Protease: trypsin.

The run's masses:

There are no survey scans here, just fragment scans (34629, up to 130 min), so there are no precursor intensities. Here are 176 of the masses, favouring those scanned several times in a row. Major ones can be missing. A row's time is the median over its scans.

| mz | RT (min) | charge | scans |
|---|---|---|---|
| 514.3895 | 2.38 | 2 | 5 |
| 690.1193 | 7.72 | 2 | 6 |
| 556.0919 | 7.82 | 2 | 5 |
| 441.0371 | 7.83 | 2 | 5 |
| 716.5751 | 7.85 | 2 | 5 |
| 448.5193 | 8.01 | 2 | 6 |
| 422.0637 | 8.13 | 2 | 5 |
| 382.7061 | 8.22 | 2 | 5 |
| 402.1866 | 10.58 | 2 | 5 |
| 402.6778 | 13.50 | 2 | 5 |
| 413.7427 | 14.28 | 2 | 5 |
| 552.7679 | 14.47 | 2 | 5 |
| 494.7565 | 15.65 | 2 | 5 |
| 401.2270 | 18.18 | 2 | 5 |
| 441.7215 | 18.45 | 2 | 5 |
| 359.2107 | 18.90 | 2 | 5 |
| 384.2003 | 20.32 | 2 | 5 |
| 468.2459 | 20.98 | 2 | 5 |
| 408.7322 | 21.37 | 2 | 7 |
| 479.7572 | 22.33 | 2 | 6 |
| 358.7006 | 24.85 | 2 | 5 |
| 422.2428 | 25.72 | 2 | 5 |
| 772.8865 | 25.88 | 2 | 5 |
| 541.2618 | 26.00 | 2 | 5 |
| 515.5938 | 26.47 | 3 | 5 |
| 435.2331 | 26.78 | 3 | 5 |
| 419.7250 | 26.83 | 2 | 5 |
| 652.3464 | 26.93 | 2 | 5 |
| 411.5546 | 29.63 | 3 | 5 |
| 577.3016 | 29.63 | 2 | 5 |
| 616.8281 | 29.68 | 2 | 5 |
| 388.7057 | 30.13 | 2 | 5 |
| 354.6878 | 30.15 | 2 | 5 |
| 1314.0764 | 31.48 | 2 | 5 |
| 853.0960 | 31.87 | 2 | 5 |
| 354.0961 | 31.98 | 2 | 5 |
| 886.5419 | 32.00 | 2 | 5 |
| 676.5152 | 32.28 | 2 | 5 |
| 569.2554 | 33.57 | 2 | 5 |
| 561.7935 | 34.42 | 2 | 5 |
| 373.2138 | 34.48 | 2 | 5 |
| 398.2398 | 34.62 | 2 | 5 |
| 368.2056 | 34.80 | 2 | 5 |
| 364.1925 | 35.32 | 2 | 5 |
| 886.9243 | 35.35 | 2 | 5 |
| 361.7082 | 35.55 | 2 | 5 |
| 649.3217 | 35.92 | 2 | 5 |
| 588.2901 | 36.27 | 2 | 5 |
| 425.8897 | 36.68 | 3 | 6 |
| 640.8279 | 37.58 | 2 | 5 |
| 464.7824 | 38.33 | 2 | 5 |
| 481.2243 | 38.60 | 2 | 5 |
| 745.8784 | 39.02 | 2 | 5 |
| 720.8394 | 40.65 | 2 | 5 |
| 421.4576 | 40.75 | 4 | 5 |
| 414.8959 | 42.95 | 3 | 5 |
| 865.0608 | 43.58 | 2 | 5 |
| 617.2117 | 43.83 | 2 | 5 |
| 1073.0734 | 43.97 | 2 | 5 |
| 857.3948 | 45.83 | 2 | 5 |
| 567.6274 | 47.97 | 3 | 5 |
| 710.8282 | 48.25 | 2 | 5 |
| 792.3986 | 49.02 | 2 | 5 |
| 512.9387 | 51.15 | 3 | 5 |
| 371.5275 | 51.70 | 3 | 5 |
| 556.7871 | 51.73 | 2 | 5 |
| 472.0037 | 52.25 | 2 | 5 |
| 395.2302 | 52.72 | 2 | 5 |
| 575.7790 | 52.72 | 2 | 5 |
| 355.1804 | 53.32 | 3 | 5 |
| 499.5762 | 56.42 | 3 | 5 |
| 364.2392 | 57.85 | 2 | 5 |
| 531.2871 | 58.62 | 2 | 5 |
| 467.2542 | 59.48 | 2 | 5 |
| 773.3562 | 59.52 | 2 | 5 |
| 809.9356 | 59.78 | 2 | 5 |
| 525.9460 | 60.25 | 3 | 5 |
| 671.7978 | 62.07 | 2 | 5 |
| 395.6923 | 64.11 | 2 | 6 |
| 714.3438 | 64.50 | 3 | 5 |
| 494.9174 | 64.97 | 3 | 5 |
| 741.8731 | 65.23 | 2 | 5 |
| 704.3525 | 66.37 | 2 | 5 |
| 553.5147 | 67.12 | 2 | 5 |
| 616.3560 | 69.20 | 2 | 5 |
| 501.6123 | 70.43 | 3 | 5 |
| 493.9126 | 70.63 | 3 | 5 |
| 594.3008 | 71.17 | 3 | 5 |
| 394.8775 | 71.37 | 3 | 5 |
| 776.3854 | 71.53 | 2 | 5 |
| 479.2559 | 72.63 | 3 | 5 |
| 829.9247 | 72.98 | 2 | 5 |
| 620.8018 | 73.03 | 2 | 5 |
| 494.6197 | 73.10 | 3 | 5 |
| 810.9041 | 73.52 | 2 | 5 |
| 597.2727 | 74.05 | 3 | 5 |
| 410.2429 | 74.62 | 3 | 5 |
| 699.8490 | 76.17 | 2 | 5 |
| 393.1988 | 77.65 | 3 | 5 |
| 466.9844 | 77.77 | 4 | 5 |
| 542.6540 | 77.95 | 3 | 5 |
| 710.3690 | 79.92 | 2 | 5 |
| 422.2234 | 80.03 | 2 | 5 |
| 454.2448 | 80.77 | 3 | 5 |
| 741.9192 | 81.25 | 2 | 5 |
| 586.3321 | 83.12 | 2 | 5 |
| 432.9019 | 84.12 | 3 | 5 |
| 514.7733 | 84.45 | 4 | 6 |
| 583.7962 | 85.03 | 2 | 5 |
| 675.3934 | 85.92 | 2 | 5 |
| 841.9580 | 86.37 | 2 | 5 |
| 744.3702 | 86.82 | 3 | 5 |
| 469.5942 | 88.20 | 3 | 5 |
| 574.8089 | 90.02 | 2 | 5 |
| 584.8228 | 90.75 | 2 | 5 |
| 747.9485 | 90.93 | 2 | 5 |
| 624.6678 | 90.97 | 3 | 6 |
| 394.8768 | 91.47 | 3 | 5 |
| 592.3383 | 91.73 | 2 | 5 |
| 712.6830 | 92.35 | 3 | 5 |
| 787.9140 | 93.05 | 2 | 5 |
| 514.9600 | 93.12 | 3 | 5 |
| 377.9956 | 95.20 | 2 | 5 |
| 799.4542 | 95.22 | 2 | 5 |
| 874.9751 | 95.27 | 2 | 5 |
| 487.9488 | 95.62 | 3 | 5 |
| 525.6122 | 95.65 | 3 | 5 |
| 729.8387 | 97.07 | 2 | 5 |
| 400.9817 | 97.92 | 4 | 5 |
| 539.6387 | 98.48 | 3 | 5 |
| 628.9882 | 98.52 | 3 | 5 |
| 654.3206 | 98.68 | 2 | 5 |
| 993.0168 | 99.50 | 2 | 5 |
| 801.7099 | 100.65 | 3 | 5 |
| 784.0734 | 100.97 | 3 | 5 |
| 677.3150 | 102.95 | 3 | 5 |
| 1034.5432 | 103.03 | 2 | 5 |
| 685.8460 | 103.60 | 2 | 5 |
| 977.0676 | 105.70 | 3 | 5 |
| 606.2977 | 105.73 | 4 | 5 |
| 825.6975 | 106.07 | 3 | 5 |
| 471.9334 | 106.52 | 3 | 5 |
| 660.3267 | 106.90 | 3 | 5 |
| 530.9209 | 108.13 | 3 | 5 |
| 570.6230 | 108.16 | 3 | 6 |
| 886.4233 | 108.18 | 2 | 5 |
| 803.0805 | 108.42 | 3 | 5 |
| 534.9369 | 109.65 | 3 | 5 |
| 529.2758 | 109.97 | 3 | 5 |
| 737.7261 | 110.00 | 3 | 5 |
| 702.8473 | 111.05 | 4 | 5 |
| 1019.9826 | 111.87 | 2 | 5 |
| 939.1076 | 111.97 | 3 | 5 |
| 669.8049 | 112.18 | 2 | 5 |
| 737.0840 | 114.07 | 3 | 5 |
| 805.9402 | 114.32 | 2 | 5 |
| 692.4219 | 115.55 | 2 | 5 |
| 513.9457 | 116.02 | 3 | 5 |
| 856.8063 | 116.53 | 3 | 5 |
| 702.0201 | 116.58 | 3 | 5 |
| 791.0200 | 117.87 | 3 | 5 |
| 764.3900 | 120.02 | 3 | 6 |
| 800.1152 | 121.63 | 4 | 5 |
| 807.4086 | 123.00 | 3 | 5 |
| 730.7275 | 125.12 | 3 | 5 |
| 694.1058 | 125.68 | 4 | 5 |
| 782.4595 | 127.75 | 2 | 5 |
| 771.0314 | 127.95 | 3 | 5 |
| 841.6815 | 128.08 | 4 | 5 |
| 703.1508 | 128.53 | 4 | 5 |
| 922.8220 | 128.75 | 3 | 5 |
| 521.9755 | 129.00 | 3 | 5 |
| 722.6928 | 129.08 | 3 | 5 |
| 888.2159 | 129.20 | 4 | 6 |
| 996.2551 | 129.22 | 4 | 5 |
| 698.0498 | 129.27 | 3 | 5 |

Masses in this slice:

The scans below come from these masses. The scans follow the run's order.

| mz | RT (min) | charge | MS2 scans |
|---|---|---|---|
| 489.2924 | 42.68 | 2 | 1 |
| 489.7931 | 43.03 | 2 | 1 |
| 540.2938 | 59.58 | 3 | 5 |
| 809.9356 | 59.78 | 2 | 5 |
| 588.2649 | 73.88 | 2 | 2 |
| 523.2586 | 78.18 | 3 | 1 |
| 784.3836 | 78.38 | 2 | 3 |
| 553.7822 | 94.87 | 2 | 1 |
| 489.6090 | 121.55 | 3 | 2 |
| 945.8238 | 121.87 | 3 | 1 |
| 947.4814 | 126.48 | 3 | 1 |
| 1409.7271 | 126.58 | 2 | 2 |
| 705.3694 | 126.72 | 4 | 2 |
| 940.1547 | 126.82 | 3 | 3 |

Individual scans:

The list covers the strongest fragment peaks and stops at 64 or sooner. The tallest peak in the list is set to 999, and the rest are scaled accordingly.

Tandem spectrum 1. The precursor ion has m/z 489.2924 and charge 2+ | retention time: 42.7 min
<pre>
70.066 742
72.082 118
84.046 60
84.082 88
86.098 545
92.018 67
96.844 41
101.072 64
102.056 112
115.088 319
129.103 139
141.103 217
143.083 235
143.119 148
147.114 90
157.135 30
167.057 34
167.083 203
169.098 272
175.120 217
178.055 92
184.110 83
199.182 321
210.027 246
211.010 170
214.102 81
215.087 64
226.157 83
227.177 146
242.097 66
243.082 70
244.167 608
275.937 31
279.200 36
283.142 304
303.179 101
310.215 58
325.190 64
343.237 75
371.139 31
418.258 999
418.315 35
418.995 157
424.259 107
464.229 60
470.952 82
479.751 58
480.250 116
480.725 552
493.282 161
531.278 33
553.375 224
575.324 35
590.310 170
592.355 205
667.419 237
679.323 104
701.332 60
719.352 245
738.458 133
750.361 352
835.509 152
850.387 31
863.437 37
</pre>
Proposed sequence: AAPANPIVPK, high, 99%
Fragment assignments: immonium P 70.066, immonium V 72.082, immonium K-NH3 84.082, immonium L/I 86.098, a2 115.088, y1-H2O 129.103, internal AP-CO 141.103, b2 143.083, y1 147.114, internal AP 169.098, y2-H2O 226.157, y2 244.167, internal PAN 283.142, internal PIV 310.215, internal NPI 325.190, y3 343.237, y8 2+ 418.258, internal NPIV 424.259, internal PANPI 493.282, y5 553.375, y6 667.419, y7 738.458, y8 835.509

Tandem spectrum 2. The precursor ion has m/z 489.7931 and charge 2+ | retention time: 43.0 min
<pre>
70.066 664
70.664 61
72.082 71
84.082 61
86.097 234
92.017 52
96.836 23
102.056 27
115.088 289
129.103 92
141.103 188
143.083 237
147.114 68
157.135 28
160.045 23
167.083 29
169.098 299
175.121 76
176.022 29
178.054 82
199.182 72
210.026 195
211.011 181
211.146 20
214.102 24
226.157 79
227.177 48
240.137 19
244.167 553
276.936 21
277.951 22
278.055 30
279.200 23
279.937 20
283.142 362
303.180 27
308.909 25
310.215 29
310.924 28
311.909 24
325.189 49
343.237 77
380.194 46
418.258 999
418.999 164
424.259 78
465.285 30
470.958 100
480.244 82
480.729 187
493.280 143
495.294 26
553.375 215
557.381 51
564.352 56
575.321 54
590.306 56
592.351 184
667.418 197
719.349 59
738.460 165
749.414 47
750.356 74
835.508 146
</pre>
Proposed sequence: AAPANPIVPK at M+1, high, 99%
Fragment assignments: immonium P 70.066, immonium V 72.082, immonium K-NH3 84.082, immonium L/I 86.097, a2 115.088, y1-H2O 129.103, internal AP-CO 141.103, b2 143.083, y1 147.114, internal AP 169.098, internal PI 211.146, y2-H2O 226.157, b3 240.137, y2 244.167, internal PAN 283.142, internal PIV 310.215, internal NPI 325.189, y3 343.237, internal PANP 380.194, y8 2+ 418.258, internal NPIV 424.259, internal PANPI 493.280, y5 553.375, internal PANPIV 592.351, y6 667.418, y7 738.460, y8 835.508

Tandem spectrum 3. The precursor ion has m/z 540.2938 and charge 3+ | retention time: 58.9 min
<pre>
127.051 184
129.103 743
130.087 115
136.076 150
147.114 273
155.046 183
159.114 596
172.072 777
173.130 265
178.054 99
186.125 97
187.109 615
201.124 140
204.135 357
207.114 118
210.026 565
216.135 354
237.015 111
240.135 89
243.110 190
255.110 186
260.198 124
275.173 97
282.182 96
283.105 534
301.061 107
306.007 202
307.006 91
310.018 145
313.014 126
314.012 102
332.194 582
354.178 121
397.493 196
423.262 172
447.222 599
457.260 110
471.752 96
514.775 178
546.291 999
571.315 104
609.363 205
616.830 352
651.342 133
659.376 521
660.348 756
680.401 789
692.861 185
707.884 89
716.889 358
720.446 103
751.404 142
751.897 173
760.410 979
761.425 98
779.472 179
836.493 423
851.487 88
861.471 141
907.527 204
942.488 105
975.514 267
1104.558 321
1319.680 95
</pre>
Proposed sequence: VSISKENTTIVDGAGK, high, 99%
Fragment assignments: y1-H2O 129.103, y1-NH3 130.087, y1 147.114, a2 159.114, internal SI-CO 173.130, y2-H2O 186.125, b2 187.109, internal SI 201.124, y2 204.135, internal SK 216.135, y3 275.173, b3-H2O 282.182, y4 332.194, y5 447.222, b9-H2O 2+ 471.752, y6 546.291, y12 2+ 616.830, y13-H2O 2+ 651.342, y7 659.376, y13 2+ 660.348, y14-H2O 2+ 707.884, y14 2+ 716.889, y15-H2O 2+ 751.404, y15-NH3 2+ 751.897, y9 861.471, b9-H2O 942.488, y10 975.514, y11 1104.558, y13 1319.680
Another precursor seems to contribute: GNAGVASVYLK (2+), giving b2 172.072, b3 243.110, y2 260.198, y3 423.262, y5 609.363, y6 680.401, y7 779.472, y8 836.493, y9 907.527

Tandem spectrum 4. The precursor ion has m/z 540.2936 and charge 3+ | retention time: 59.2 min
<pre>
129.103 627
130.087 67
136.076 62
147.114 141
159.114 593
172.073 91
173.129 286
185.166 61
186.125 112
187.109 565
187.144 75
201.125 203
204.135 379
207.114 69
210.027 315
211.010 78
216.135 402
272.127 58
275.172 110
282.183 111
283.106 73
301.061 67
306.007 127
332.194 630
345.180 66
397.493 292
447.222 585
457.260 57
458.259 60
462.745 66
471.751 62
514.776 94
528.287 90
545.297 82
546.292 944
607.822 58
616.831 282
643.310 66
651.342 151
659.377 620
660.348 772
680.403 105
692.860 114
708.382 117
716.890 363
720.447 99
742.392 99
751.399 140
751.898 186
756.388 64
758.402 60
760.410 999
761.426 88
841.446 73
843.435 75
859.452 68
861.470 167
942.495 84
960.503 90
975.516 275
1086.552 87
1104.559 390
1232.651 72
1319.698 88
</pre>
The same precursor as scan 3 and at about the same time. Recurring here: scan 3's y7, y9, y10, y11, y12 2+, y13, y13 2+ and y14 2+.
Proposed sequence: VSISKENTTIVDGAGK, high, 99%
Fragment assignments: y1-H2O 129.103, y1-NH3 130.087, y1 147.114, a2 159.114, internal SI-CO 173.129, y2-H2O 186.125, b2 187.109, internal SI 201.125, y2 204.135, internal SK 216.135, internal VDG 272.127, y3 275.172, b3-H2O 282.183, y4 332.194, internal SKE 345.180, y5 447.222, b9-H2O 2+ 471.751, y6 546.292, y12-H2O 2+ 607.822, y12 2+ 616.831, y13-H2O 2+ 651.342, y7 659.377, y13 2+ 660.348, b14 2+ 708.382, y14 2+ 716.890, y15-H2O 2+ 751.399, y15-NH3 2+ 751.898, b7 758.402, b8-H2O 841.446, b8 859.452, y9 861.470, b9-H2O 942.495, b9 960.503, y10 975.516, y11-H2O 1086.552, y11 1104.559, y12 1232.651, y13 1319.698

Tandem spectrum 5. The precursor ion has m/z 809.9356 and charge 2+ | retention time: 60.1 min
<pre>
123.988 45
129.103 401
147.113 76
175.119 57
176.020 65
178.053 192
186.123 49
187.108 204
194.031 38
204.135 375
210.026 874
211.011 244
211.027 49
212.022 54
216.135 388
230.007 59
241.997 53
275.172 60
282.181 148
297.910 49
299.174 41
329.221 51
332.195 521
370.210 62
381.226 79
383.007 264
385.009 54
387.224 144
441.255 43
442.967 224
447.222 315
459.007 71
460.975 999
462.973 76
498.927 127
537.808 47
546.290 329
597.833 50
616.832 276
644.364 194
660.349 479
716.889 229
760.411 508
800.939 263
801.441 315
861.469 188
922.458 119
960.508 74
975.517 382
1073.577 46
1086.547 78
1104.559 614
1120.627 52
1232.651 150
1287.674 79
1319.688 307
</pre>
Same neutral mass as scan 4, at another charge. Recurring here: scan 4's y9, y10, y11, y12, y12 2+, y13, y13 2+ and y14 2+.
Proposed sequence: VSISKENTTIVDGAGK, high, 99%
Fragment assignments: y1-H2O 129.103, y1 147.113, y2-H2O 186.123, b2 187.108, y2 204.135, internal SK 216.135, y3 275.172, b3-H2O 282.181, internal ISK 329.221, y4 332.195, b4 387.224, y5 447.222, y6 546.290, y12 2+ 616.832, b6 644.364, y13 2+ 660.349, y14 2+ 716.889, precursor-H2O 2+ 800.939, precursor-H2O 2+ isotope 801.441, y9 861.469, b9 960.508, y10 975.517, b10 1073.577, y11-H2O 1086.547, y11 1104.559, y12 1232.651, b12 1287.674, y13 1319.688

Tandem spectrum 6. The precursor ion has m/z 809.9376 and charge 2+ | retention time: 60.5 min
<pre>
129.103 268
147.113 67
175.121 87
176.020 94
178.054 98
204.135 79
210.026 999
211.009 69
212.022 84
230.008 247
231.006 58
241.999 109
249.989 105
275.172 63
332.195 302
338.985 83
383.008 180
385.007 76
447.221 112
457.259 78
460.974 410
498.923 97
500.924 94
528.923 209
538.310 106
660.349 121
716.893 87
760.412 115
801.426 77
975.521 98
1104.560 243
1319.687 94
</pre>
Same neutral mass as scan 3, at another charge, but 2 min later. The peaks in common include scan 3's y3, y4, y5, y10, y11, y13, y13 2+ and y14 2+.
Proposed sequence: VSISKENTTIVDGAGK, high, 99%
Fragment assignments: y1-H2O 129.103, y1 147.113, y2 204.135, y3 275.172, y4 332.195, y5 447.221, y13 2+ 660.349, y14 2+ 716.893, y8 760.412, precursor-NH3 2+ 801.426, y10 975.521, y11 1104.560, y13 1319.687

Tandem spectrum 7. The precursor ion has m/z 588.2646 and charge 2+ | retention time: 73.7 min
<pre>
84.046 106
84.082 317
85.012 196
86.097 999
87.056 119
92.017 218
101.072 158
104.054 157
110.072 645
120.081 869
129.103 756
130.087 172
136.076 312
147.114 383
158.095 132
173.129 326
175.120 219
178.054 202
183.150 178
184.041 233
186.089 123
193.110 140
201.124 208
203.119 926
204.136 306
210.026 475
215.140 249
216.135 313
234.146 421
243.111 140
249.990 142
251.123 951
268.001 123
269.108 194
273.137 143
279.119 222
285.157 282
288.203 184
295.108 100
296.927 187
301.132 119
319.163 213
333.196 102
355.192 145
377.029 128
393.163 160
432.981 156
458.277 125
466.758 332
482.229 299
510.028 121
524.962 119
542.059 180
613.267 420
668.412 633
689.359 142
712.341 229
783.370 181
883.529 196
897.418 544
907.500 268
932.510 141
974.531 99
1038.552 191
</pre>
Proposed sequence: FMNAVMYDGK, high, 99%
Fragment assignments: immonium K-NH3 84.082, immonium N 87.056, immonium M 104.054, immonium F 120.081, y1-H2O 129.103, y1-NH3 130.087, immonium Y 136.076, y1 147.114, y2 204.136, a2 251.123, b2 279.119, internal NAV 285.157, y3 319.163, b3 393.163, y4 482.229, y5 613.267, y6 712.341, y7 783.370, y8 897.418

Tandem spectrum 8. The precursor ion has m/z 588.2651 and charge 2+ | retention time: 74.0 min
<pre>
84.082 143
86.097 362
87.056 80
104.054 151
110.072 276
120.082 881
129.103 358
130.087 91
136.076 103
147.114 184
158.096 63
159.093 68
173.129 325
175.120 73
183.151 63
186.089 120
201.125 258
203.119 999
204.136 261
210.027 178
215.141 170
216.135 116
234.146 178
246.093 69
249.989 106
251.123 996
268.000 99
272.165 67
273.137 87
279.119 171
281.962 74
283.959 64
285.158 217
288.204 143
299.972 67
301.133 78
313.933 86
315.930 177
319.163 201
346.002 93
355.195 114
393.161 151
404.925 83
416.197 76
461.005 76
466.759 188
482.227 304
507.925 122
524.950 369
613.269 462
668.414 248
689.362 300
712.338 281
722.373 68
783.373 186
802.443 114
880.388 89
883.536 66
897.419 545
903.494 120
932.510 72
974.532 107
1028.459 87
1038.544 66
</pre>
Same precursor as scan 7 and at about the same time. Recurring here: scan 7's y1, y2, y3, y4, y5, y6, y7 and y8.
Proposed sequence: FMNAVMYDGK, high, 99%
Fragment assignments: immonium K-NH3 84.082, immonium N 87.056, immonium M 104.054, immonium F 120.082, y1-H2O 129.103, y1-NH3 130.087, immonium Y 136.076, y1 147.114, internal NA 186.089, y2 204.136, internal MN 246.093, a2 251.123, b2 279.119, internal NAV 285.158, y3 319.163, b3 393.161, internal MNAV 416.197, y4 482.227, y5 613.269, y6 712.338, y7 783.373, y8-NH3 880.388, y8 897.419, y9 1028.459

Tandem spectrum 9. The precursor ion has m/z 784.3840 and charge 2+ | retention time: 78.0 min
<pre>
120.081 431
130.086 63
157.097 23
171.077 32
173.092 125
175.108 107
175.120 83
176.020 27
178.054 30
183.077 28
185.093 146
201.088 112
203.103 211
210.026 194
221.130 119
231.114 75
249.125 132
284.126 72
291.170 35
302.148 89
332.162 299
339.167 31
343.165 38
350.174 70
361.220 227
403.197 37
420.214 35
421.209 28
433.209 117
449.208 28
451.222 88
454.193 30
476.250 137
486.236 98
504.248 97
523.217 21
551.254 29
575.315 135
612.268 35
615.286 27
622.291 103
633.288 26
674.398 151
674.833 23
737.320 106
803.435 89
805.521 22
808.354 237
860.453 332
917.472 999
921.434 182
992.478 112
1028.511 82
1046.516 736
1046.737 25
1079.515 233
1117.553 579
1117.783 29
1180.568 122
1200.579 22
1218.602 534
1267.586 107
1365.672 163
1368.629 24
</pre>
Proposed sequence: TTFTAEGGEVVDSVR, high, 99%
Fragment assignments: immonium F 120.081, internal TA 173.092, a2 175.108, y1 175.120, b2-H2O 185.093, b2 203.103, internal TF-CO 221.130, internal TF-H2O 231.114, internal TF 249.125, b3-H2O 332.162, internal GGEV 343.165, b3 350.174, y3 361.220, internal TFTA 421.209, b4-H2O 433.209, internal FTAE 449.208, b4 451.222, y4 476.250, b5-H2O 504.248, y5 575.315, b6-H2O 633.288, y13-NH3 2+ 674.833, y7 803.435, y8 860.453, y9 917.472, y10-H2O 1028.511, y10 1046.516, y11 1117.553, y12-H2O 1200.579, y12 1218.602, y13 1365.672
Another precursor seems to contribute: EATSTSALADAMESGK (2+), giving b2 201.088, y3 291.170, y4 420.214, y5 551.254, y6 622.291, y7 737.320, y8 808.354, y9 921.434, y10 992.478, y11 1079.515, y13 1267.586, y14 1368.629

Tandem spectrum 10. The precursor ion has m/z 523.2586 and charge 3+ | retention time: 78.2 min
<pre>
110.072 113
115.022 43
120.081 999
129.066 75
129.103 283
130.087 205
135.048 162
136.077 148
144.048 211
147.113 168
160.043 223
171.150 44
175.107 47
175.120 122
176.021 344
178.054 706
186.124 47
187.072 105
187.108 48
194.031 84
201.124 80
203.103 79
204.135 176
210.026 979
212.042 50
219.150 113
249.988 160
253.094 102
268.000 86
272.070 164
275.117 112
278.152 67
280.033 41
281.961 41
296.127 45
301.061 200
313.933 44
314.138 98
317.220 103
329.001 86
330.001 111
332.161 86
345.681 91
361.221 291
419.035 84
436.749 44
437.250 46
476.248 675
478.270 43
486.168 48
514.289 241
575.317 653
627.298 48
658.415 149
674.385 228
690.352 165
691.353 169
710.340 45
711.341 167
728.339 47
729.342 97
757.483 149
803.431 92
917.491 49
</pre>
Same neutral mass as scan 9, in a different charge state and at about the same time. The peaks in common include that scan's b2, y1, y3, y4, y5 and y7.
Proposed sequence: TTFTAEGGEVVDSVR, high, 99%
Fragment assignments: immonium F 120.081, a2 175.107, y1 175.120, b2 203.103, b3-H2O 332.161, y3 361.221, y4 476.248, y5 575.317, y6 674.385, y7 803.431

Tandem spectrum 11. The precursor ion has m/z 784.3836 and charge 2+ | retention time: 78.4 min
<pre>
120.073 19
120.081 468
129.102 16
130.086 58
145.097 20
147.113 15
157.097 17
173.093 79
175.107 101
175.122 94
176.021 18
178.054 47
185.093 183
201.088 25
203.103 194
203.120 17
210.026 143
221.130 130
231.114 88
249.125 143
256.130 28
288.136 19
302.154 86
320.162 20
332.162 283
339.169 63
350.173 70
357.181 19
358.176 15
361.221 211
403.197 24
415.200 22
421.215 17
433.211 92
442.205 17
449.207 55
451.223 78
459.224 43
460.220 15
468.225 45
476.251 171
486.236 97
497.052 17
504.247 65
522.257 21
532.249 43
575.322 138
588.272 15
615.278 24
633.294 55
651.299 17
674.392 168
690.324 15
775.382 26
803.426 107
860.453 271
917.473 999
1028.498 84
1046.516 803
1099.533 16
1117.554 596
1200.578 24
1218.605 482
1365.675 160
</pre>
Same precursor as scan 9 and at about the same time. Shared peaks include scan 9's y5, y7, y8, y9, y10, y11, y12 and y13.
Proposed sequence: TTFTAEGGEVVDSVR, high, 99%
Fragment assignments: immonium F 120.081, internal TA-CO 145.097, internal TA 173.093, a2 175.107, y1 175.122, b2-H2O 185.093, internal AE 201.088, b2 203.103, internal TF-CO 221.130, internal TF-H2O 231.114, internal TF 249.125, internal FTA-H2O 302.154, internal FTA 320.162, b3-H2O 332.162, b3 350.173, y3 361.221, b4-H2O 433.211, internal FTAE 449.207, b4 451.223, y4-NH3 459.224, y4 476.251, b5-H2O 504.247, b5 522.257, y5 575.322, b6-H2O 633.294, b6 651.299, y6 674.392, precursor-H2O 2+ 775.382, y7 803.426, y8 860.453, y9 917.473, y10-H2O 1028.498, y10 1046.516, y11-H2O 1099.533, y11 1117.554, y12-H2O 1200.578, y12 1218.605, y13 1365.675

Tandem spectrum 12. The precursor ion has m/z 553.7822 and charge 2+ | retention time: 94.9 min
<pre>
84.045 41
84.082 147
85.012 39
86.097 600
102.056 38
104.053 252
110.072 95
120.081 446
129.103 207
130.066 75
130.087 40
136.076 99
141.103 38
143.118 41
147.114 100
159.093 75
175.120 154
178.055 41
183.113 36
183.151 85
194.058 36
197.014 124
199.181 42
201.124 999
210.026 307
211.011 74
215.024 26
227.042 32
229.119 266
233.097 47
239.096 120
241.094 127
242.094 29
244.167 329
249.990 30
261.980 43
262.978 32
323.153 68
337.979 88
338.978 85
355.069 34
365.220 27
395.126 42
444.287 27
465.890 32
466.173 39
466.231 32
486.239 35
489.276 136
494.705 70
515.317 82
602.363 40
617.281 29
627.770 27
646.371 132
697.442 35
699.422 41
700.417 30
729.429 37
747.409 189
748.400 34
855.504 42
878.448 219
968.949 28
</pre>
Proposed sequence: DIMTMASLPK, high, 99%
Fragment assignments: immonium K-NH3 84.082, immonium L/I 86.097, immonium M 104.053, y1-H2O 129.103, y1-NH3 130.087, y1 147.114, a2 201.124, b2 229.119, internal MT 233.097, y2 244.167, y4 444.287, y5 515.317, y6 646.371, y7 747.409, y8 878.448

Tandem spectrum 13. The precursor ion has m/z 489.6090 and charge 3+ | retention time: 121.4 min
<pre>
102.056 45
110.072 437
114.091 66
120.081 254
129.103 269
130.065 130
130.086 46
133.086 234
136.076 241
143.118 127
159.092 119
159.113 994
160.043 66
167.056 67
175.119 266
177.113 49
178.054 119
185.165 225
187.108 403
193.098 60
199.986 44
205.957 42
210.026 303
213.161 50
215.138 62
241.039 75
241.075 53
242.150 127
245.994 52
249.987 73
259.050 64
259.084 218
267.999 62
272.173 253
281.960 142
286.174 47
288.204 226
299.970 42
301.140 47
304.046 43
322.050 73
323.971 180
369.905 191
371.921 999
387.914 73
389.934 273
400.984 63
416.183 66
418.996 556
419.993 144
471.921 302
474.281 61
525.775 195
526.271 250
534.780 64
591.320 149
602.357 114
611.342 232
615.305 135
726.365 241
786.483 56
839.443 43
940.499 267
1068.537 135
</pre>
Proposed sequence: SVVLQTIDHLWR, fairly high, 90%; SVVLQTLDHLWR, very low, 10%
These differ only by I and L, which have the same mass.
Fragment assignments (first sequence): immonium H 110.072, immonium W 159.092, a2 159.113, y1 175.119, b2 187.108, b3 286.174, y3 474.281, y8-H2O 2+ 525.775, y8-NH3 2+ 526.271, y8 2+ 534.780, y9 2+ 591.320, y4 611.342, y5 726.365, y6 839.443, y7 940.499

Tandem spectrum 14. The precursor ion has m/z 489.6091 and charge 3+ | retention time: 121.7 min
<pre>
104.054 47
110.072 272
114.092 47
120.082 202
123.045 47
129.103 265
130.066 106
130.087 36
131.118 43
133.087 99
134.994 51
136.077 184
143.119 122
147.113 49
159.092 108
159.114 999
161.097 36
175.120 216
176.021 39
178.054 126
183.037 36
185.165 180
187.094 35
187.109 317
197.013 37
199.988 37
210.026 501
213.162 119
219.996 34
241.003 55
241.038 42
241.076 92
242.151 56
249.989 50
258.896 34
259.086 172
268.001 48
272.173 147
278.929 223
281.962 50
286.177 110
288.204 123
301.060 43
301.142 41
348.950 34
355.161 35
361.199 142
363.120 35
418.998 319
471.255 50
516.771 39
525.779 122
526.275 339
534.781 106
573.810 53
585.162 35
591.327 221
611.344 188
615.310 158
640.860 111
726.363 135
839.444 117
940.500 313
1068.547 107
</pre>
The same precursor as scan 13 and at about the same time. Shared peaks include that scan's b3, y1, y4, y5, y6, y7, y8 2+ and y9 2+.
Proposed sequence: SVVLQTIDHLWR, fairly high, 90%; SVVLQTLDHLWR, very low, 10%
These differ only by I and L, which have the same mass.
Fragment assignments (first sequence): immonium H 110.072, immonium W 159.092, a2 159.114, y1 175.120, internal VL-CO 185.165, b2 187.109, internal VL 213.162, internal LQ 242.151, b3 286.177, y2 361.199, y8-H2O 2+ 525.779, y8-NH3 2+ 526.275, y8 2+ 534.781, y9 2+ 591.327, y4 611.344, y10 2+ 640.860, y5 726.363, y6 839.444, y7 940.500, y8 1068.547

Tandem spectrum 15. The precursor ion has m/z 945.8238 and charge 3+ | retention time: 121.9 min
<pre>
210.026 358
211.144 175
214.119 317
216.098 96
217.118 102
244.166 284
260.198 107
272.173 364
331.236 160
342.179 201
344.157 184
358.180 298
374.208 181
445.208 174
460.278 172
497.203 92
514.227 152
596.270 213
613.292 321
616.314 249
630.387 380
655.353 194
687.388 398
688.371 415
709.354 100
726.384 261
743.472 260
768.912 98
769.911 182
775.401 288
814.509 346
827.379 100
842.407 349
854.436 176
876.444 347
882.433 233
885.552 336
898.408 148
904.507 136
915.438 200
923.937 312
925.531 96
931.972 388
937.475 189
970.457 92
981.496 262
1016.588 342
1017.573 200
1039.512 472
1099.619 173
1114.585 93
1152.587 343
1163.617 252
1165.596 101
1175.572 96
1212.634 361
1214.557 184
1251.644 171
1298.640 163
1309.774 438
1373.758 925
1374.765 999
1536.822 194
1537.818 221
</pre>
Proposed sequence: NVQDGVIGATSQQYPLM[Oxidation]MAALGIEAIK at M+1, fairly high, 95%
Fragment assignments: internal PL 211.144, b2 214.119, internal SQ 216.098, y2 260.198, y3 331.236, b3 342.179, internal SQQ 344.157, internal PLM[Oxidation] 358.180, internal YPL 374.208, internal TSQQ 445.208, y4 460.278, b5-NH3 497.203, b5 514.227, b6-NH3 596.270, b6 613.292, y6 630.387, y13 2+ 687.388, b7-NH3 709.354, b7 726.384, y7 743.472, y14 2+ 768.912, y8 814.509, b9 854.436, y9 885.552, y17-NH3 2+ 931.972, b10-H2O 937.475, y10 1016.588, y11-CH4SO 1099.619, b12-H2O 1152.587, y11 1163.617, b13 1298.640, y13 1373.758, y13 isotope 1374.765, y14 1536.822, y14 isotope 1537.818

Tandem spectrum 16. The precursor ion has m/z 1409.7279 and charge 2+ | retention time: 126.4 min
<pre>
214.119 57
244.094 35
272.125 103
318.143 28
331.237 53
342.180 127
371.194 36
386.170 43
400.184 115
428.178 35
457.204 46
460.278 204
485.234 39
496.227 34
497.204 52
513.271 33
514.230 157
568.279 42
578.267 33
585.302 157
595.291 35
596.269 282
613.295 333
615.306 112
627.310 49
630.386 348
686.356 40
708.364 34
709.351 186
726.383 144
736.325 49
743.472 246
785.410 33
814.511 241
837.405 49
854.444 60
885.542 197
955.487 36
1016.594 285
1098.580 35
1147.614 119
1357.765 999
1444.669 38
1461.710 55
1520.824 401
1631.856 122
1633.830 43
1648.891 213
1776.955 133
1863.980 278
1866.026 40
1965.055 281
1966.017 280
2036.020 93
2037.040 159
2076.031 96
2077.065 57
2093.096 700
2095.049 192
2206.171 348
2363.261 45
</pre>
Proposed sequence: NVQDGVIGATSQQYPLMMAALGIEAIK, high, 99%
Fragment assignments: b2 214.119, internal QD 244.094, internal DGV 272.125, y3 331.237, b3 342.180, internal GIEA 371.194, internal VQDG 400.184, b4 457.204, y4 460.278, b5-H2O 496.227, b5-NH3 497.204, b5 514.230, a6 585.302, b6-H2O 595.291, b6-NH3 596.269, b6 613.295, internal PLMMAA 615.306, y6 630.386, b7-H2O 708.364, b7-NH3 709.351, b7 726.383, y7 743.472, y8 814.511, b9-NH3 837.405, b9 854.444, y9 885.542, b10 955.487, y10 1016.594, y11 1147.614, y13 1357.765, b14-NH3 1444.669, b14 1461.710, y14 1520.824, y15-NH3 1631.856, y15 1648.891, y16 1776.955, y17 1863.980, y18 1965.055, y20-NH3 2076.031, y20 2093.096, y21 2206.171

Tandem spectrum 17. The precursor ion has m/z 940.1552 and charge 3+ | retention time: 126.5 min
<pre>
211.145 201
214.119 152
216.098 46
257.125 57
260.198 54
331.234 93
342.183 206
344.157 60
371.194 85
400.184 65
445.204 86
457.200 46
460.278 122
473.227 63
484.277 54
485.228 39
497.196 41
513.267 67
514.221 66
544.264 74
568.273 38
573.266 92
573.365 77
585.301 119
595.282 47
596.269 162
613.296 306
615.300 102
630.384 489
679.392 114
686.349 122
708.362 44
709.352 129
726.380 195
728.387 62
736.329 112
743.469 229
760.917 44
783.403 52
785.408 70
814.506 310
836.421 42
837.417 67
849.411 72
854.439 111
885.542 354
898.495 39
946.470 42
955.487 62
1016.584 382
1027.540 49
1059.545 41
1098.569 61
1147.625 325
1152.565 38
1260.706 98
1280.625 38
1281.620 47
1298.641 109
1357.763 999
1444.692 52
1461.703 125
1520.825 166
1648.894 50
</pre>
Same neutral mass as scan 16, at another charge and at about the same time. The peaks in common include that scan's y7, y8, y9, y10, y11, y13, y14 and y15.
Proposed sequence: NVQDGVIGATSQQYPLMMAALGIEAIK, high, 99%
Fragment assignments: internal PL 211.145, b2 214.119, internal SQ 216.098, internal QQ 257.125, y2 260.198, y3 331.234, b3 342.183, internal SQQ 344.157, internal GIEA 371.194, internal VQDG 400.184, internal TSQQ 445.204, y4 460.278, internal PLMM 473.227, b5-NH3 497.196, internal PLMMA 544.264, y5 573.365, a6 585.301, b6-H2O 595.282, b6-NH3 596.269, b6 613.296, internal PLMMAA 615.300, y6 630.384, b7-NH3 709.352, b7 726.380, y7 743.469, y14 2+ 760.917, b8 783.403, y8 814.506, b9-H2O 836.421, b9-NH3 837.417, b9 854.439, y9 885.542, b10 955.487, y10 1016.584, y11 1147.625, b12-H2O 1152.565, y12 1260.706, b13-H2O 1280.625, b13-NH3 1281.620, b13 1298.641, y13 1357.763, b14 1461.703, y14 1520.825, y15 1648.894

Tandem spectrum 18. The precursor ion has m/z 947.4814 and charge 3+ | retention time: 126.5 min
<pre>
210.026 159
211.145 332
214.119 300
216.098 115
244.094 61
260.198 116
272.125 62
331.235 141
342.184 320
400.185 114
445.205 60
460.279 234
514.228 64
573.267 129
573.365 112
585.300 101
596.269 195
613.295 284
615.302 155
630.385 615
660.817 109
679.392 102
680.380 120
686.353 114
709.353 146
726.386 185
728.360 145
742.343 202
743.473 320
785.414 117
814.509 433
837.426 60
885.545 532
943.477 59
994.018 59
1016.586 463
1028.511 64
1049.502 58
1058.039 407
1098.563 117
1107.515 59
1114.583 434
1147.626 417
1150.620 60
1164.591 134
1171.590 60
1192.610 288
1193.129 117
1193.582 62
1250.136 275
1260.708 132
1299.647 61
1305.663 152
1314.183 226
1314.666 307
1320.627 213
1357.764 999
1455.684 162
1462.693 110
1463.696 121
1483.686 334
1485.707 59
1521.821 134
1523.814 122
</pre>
Proposed sequence: unassigned

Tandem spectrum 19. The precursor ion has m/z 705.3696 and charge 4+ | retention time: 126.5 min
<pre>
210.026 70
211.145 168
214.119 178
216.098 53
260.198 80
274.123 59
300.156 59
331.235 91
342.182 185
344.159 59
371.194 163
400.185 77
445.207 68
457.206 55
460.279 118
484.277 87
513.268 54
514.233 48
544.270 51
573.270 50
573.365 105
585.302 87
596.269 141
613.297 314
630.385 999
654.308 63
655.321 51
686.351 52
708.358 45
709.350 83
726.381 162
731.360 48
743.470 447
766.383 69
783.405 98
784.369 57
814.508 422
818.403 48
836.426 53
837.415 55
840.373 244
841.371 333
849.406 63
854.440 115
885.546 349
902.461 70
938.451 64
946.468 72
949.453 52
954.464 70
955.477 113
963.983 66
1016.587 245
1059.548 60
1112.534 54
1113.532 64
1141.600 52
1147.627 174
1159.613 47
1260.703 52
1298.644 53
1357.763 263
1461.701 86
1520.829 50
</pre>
The same neutral mass as scan 17, in a different charge state and at about the same time. The peaks in common include scan 17's y7, y8, y9, y10, y11, y12, y13 and y14.
Proposed sequence: NVQDGVIGATSQQYPLMMAALGIEAIK, high, 99%
Fragment assignments: internal PL 211.145, b2 214.119, internal SQ 216.098, y2 260.198, internal MAA 274.123, internal GIE 300.156, y3 331.235, b3 342.182, internal SQQ 344.159, internal GIEA 371.194, internal VQDG 400.185, internal TSQQ 445.207, b4 457.206, y4 460.279, b5 514.233, y5 573.365, a6 585.302, b6-NH3 596.269, b6 613.297, y6 630.385, b7-NH3 709.350, b7 726.381, y7 743.470, b8-NH3 766.383, b8 783.405, y8 814.508, b9-H2O 836.426, b9-NH3 837.415, b9 854.440, y9 885.546, y10 1016.587, y11 1147.627, y12 1260.703, b13 1298.644, y13 1357.763, b14 1461.701, y14 1520.829

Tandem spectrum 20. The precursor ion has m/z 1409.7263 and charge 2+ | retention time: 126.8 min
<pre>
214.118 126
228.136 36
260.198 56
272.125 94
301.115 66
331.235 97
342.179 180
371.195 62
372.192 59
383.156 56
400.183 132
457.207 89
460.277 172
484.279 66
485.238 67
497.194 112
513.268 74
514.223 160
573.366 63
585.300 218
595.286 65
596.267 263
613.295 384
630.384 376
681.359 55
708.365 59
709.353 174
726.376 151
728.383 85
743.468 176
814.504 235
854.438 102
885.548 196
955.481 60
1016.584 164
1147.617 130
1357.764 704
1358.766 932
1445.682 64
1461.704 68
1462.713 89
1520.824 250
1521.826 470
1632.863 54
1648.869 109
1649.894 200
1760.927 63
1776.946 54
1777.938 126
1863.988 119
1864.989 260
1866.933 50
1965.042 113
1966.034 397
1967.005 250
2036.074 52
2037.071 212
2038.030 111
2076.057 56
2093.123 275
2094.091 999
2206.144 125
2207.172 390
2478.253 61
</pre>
Same precursor as scan 16 and at about the same time. Recurring here: that scan's y11, y13, y14, y15, y16, y17, y18 and y21.
Proposed sequence: NVQDGVIGATSQQYPLMMAALGIEAIK, high, 99%
Fragment assignments: b2 214.118, internal VQ 228.136, y2 260.198, internal DGV 272.125, internal QDG 301.115, y3 331.235, b3 342.179, internal GIEA 371.195, internal VQDG 400.183, b4 457.207, y4 460.277, b5-NH3 497.194, b5 514.223, y5 573.366, a6 585.300, b6-H2O 595.286, b6-NH3 596.267, b6 613.295, y6 630.384, b7-H2O 708.365, b7-NH3 709.353, b7 726.376, y7 743.468, y8 814.504, b9 854.438, y9 885.548, b10 955.481, y10 1016.584, y11 1147.617, y13 1357.764, y13 isotope 1358.766, b14 1461.704, b14 isotope 1462.713, y14 1520.824, y15 1648.869, y16 1776.946, y17 1863.988, y17 isotope 1864.989, y18 1965.042, y19 2036.074, y20-NH3 2076.057, y21 2206.144

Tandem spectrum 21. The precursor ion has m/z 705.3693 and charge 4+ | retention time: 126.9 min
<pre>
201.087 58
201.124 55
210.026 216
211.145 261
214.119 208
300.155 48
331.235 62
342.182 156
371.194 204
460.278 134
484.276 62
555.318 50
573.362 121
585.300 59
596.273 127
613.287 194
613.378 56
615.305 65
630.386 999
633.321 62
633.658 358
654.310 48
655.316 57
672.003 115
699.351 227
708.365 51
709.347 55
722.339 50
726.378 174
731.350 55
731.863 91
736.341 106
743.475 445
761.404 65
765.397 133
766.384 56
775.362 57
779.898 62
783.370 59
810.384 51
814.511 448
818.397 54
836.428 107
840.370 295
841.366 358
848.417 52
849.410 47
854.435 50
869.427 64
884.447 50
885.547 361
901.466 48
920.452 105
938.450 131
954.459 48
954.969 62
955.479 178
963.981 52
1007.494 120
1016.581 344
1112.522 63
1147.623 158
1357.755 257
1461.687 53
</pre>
Same precursor as scan 19 and at about the same time. Recurring here: that scan's y5, y6, y7, y8, y9, y10, y11 and y13.
Proposed sequence: NVQDGVIGATSQQYPLMMAALGIEAIK, high, 99%
Fragment assignments: internal EA 201.087, internal PL 211.145, b2 214.119, internal GIE 300.155, y3 331.235, b3 342.182, internal GIEA 371.194, y4 460.278, y5 573.362, a6 585.300, b6-NH3 596.273, b6 613.287, y6 630.386, b7-H2O 708.365, b7-NH3 709.347, b7 726.378, y7 743.475, b8-H2O 765.397, b8-NH3 766.384, y8 814.511, b9-H2O 836.428, b9 854.435, y9 885.547, b10-NH3 938.450, b10 955.479, y10 1016.581, y11 1147.623, y13 1357.755, b14 1461.687

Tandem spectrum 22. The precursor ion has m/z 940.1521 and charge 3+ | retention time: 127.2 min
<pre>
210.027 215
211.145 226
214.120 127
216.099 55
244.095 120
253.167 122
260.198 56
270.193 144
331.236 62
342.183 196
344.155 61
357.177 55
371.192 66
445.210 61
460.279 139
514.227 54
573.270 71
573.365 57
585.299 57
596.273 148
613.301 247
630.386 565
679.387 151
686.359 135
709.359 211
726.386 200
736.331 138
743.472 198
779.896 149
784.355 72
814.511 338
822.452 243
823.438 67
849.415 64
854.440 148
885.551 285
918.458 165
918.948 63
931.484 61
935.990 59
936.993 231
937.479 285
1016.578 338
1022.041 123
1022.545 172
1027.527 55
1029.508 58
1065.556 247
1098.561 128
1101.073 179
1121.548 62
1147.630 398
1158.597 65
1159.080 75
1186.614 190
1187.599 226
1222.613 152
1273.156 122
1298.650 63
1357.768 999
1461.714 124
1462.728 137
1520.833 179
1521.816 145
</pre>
The same neutral mass as scan 20, at another charge and at about the same time. Shared peaks include that scan's y6, y7, y8, y9, y10, y11, y13 and y14.
Proposed sequence: NVQDGVIGATSQQYPLMMAALGIEAIK, high, 99%
Fragment assignments: internal PL 211.145, b2 214.120, internal SQ 216.099, internal QD 244.095, y2 260.198, y3 331.236, b3 342.183, internal GIEA 371.192, internal TSQQ 445.210, y4 460.279, b5 514.227, y5 573.365, b6-NH3 596.273, b6 613.301, y6 630.386, y13 2+ 679.387, b7-NH3 709.359, b7 726.386, y7 743.472, y8 814.511, b9 854.440, y9 885.551, b10-H2O 937.479, y10 1016.578, y11 1147.630, b13 1298.650, y13 1357.768, b14 1461.714, b14 isotope 1462.728, y14 1520.833

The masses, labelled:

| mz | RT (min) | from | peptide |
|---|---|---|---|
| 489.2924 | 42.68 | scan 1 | AAPANPIVPK |
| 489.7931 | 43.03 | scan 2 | AAPANPIVPK at M+1 |
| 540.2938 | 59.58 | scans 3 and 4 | VSISKENTTIVDGAGK |
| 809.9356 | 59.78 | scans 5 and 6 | VSISKENTTIVDGAGK |
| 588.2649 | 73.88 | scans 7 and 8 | FMNAVMYDGK |
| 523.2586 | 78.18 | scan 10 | TTFTAEGGEVVDSVR |
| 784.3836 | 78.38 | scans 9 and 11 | TTFTAEGGEVVDSVR |
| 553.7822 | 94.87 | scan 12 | DIMTMASLPK |
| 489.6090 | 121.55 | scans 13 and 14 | SVVLQTIDHLWR |
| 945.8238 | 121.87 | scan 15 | NVQDGVIGATSQQYPLM[Oxidation]MAALGIEAIK at M+1 |
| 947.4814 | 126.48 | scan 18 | unlabelled |
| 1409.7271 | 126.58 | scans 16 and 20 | NVQDGVIGATSQQYPLMMAALGIEAIK |
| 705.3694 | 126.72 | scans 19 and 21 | NVQDGVIGATSQQYPLMMAALGIEAIK |
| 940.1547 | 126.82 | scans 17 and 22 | NVQDGVIGATSQQYPLMMAALGIEAIK |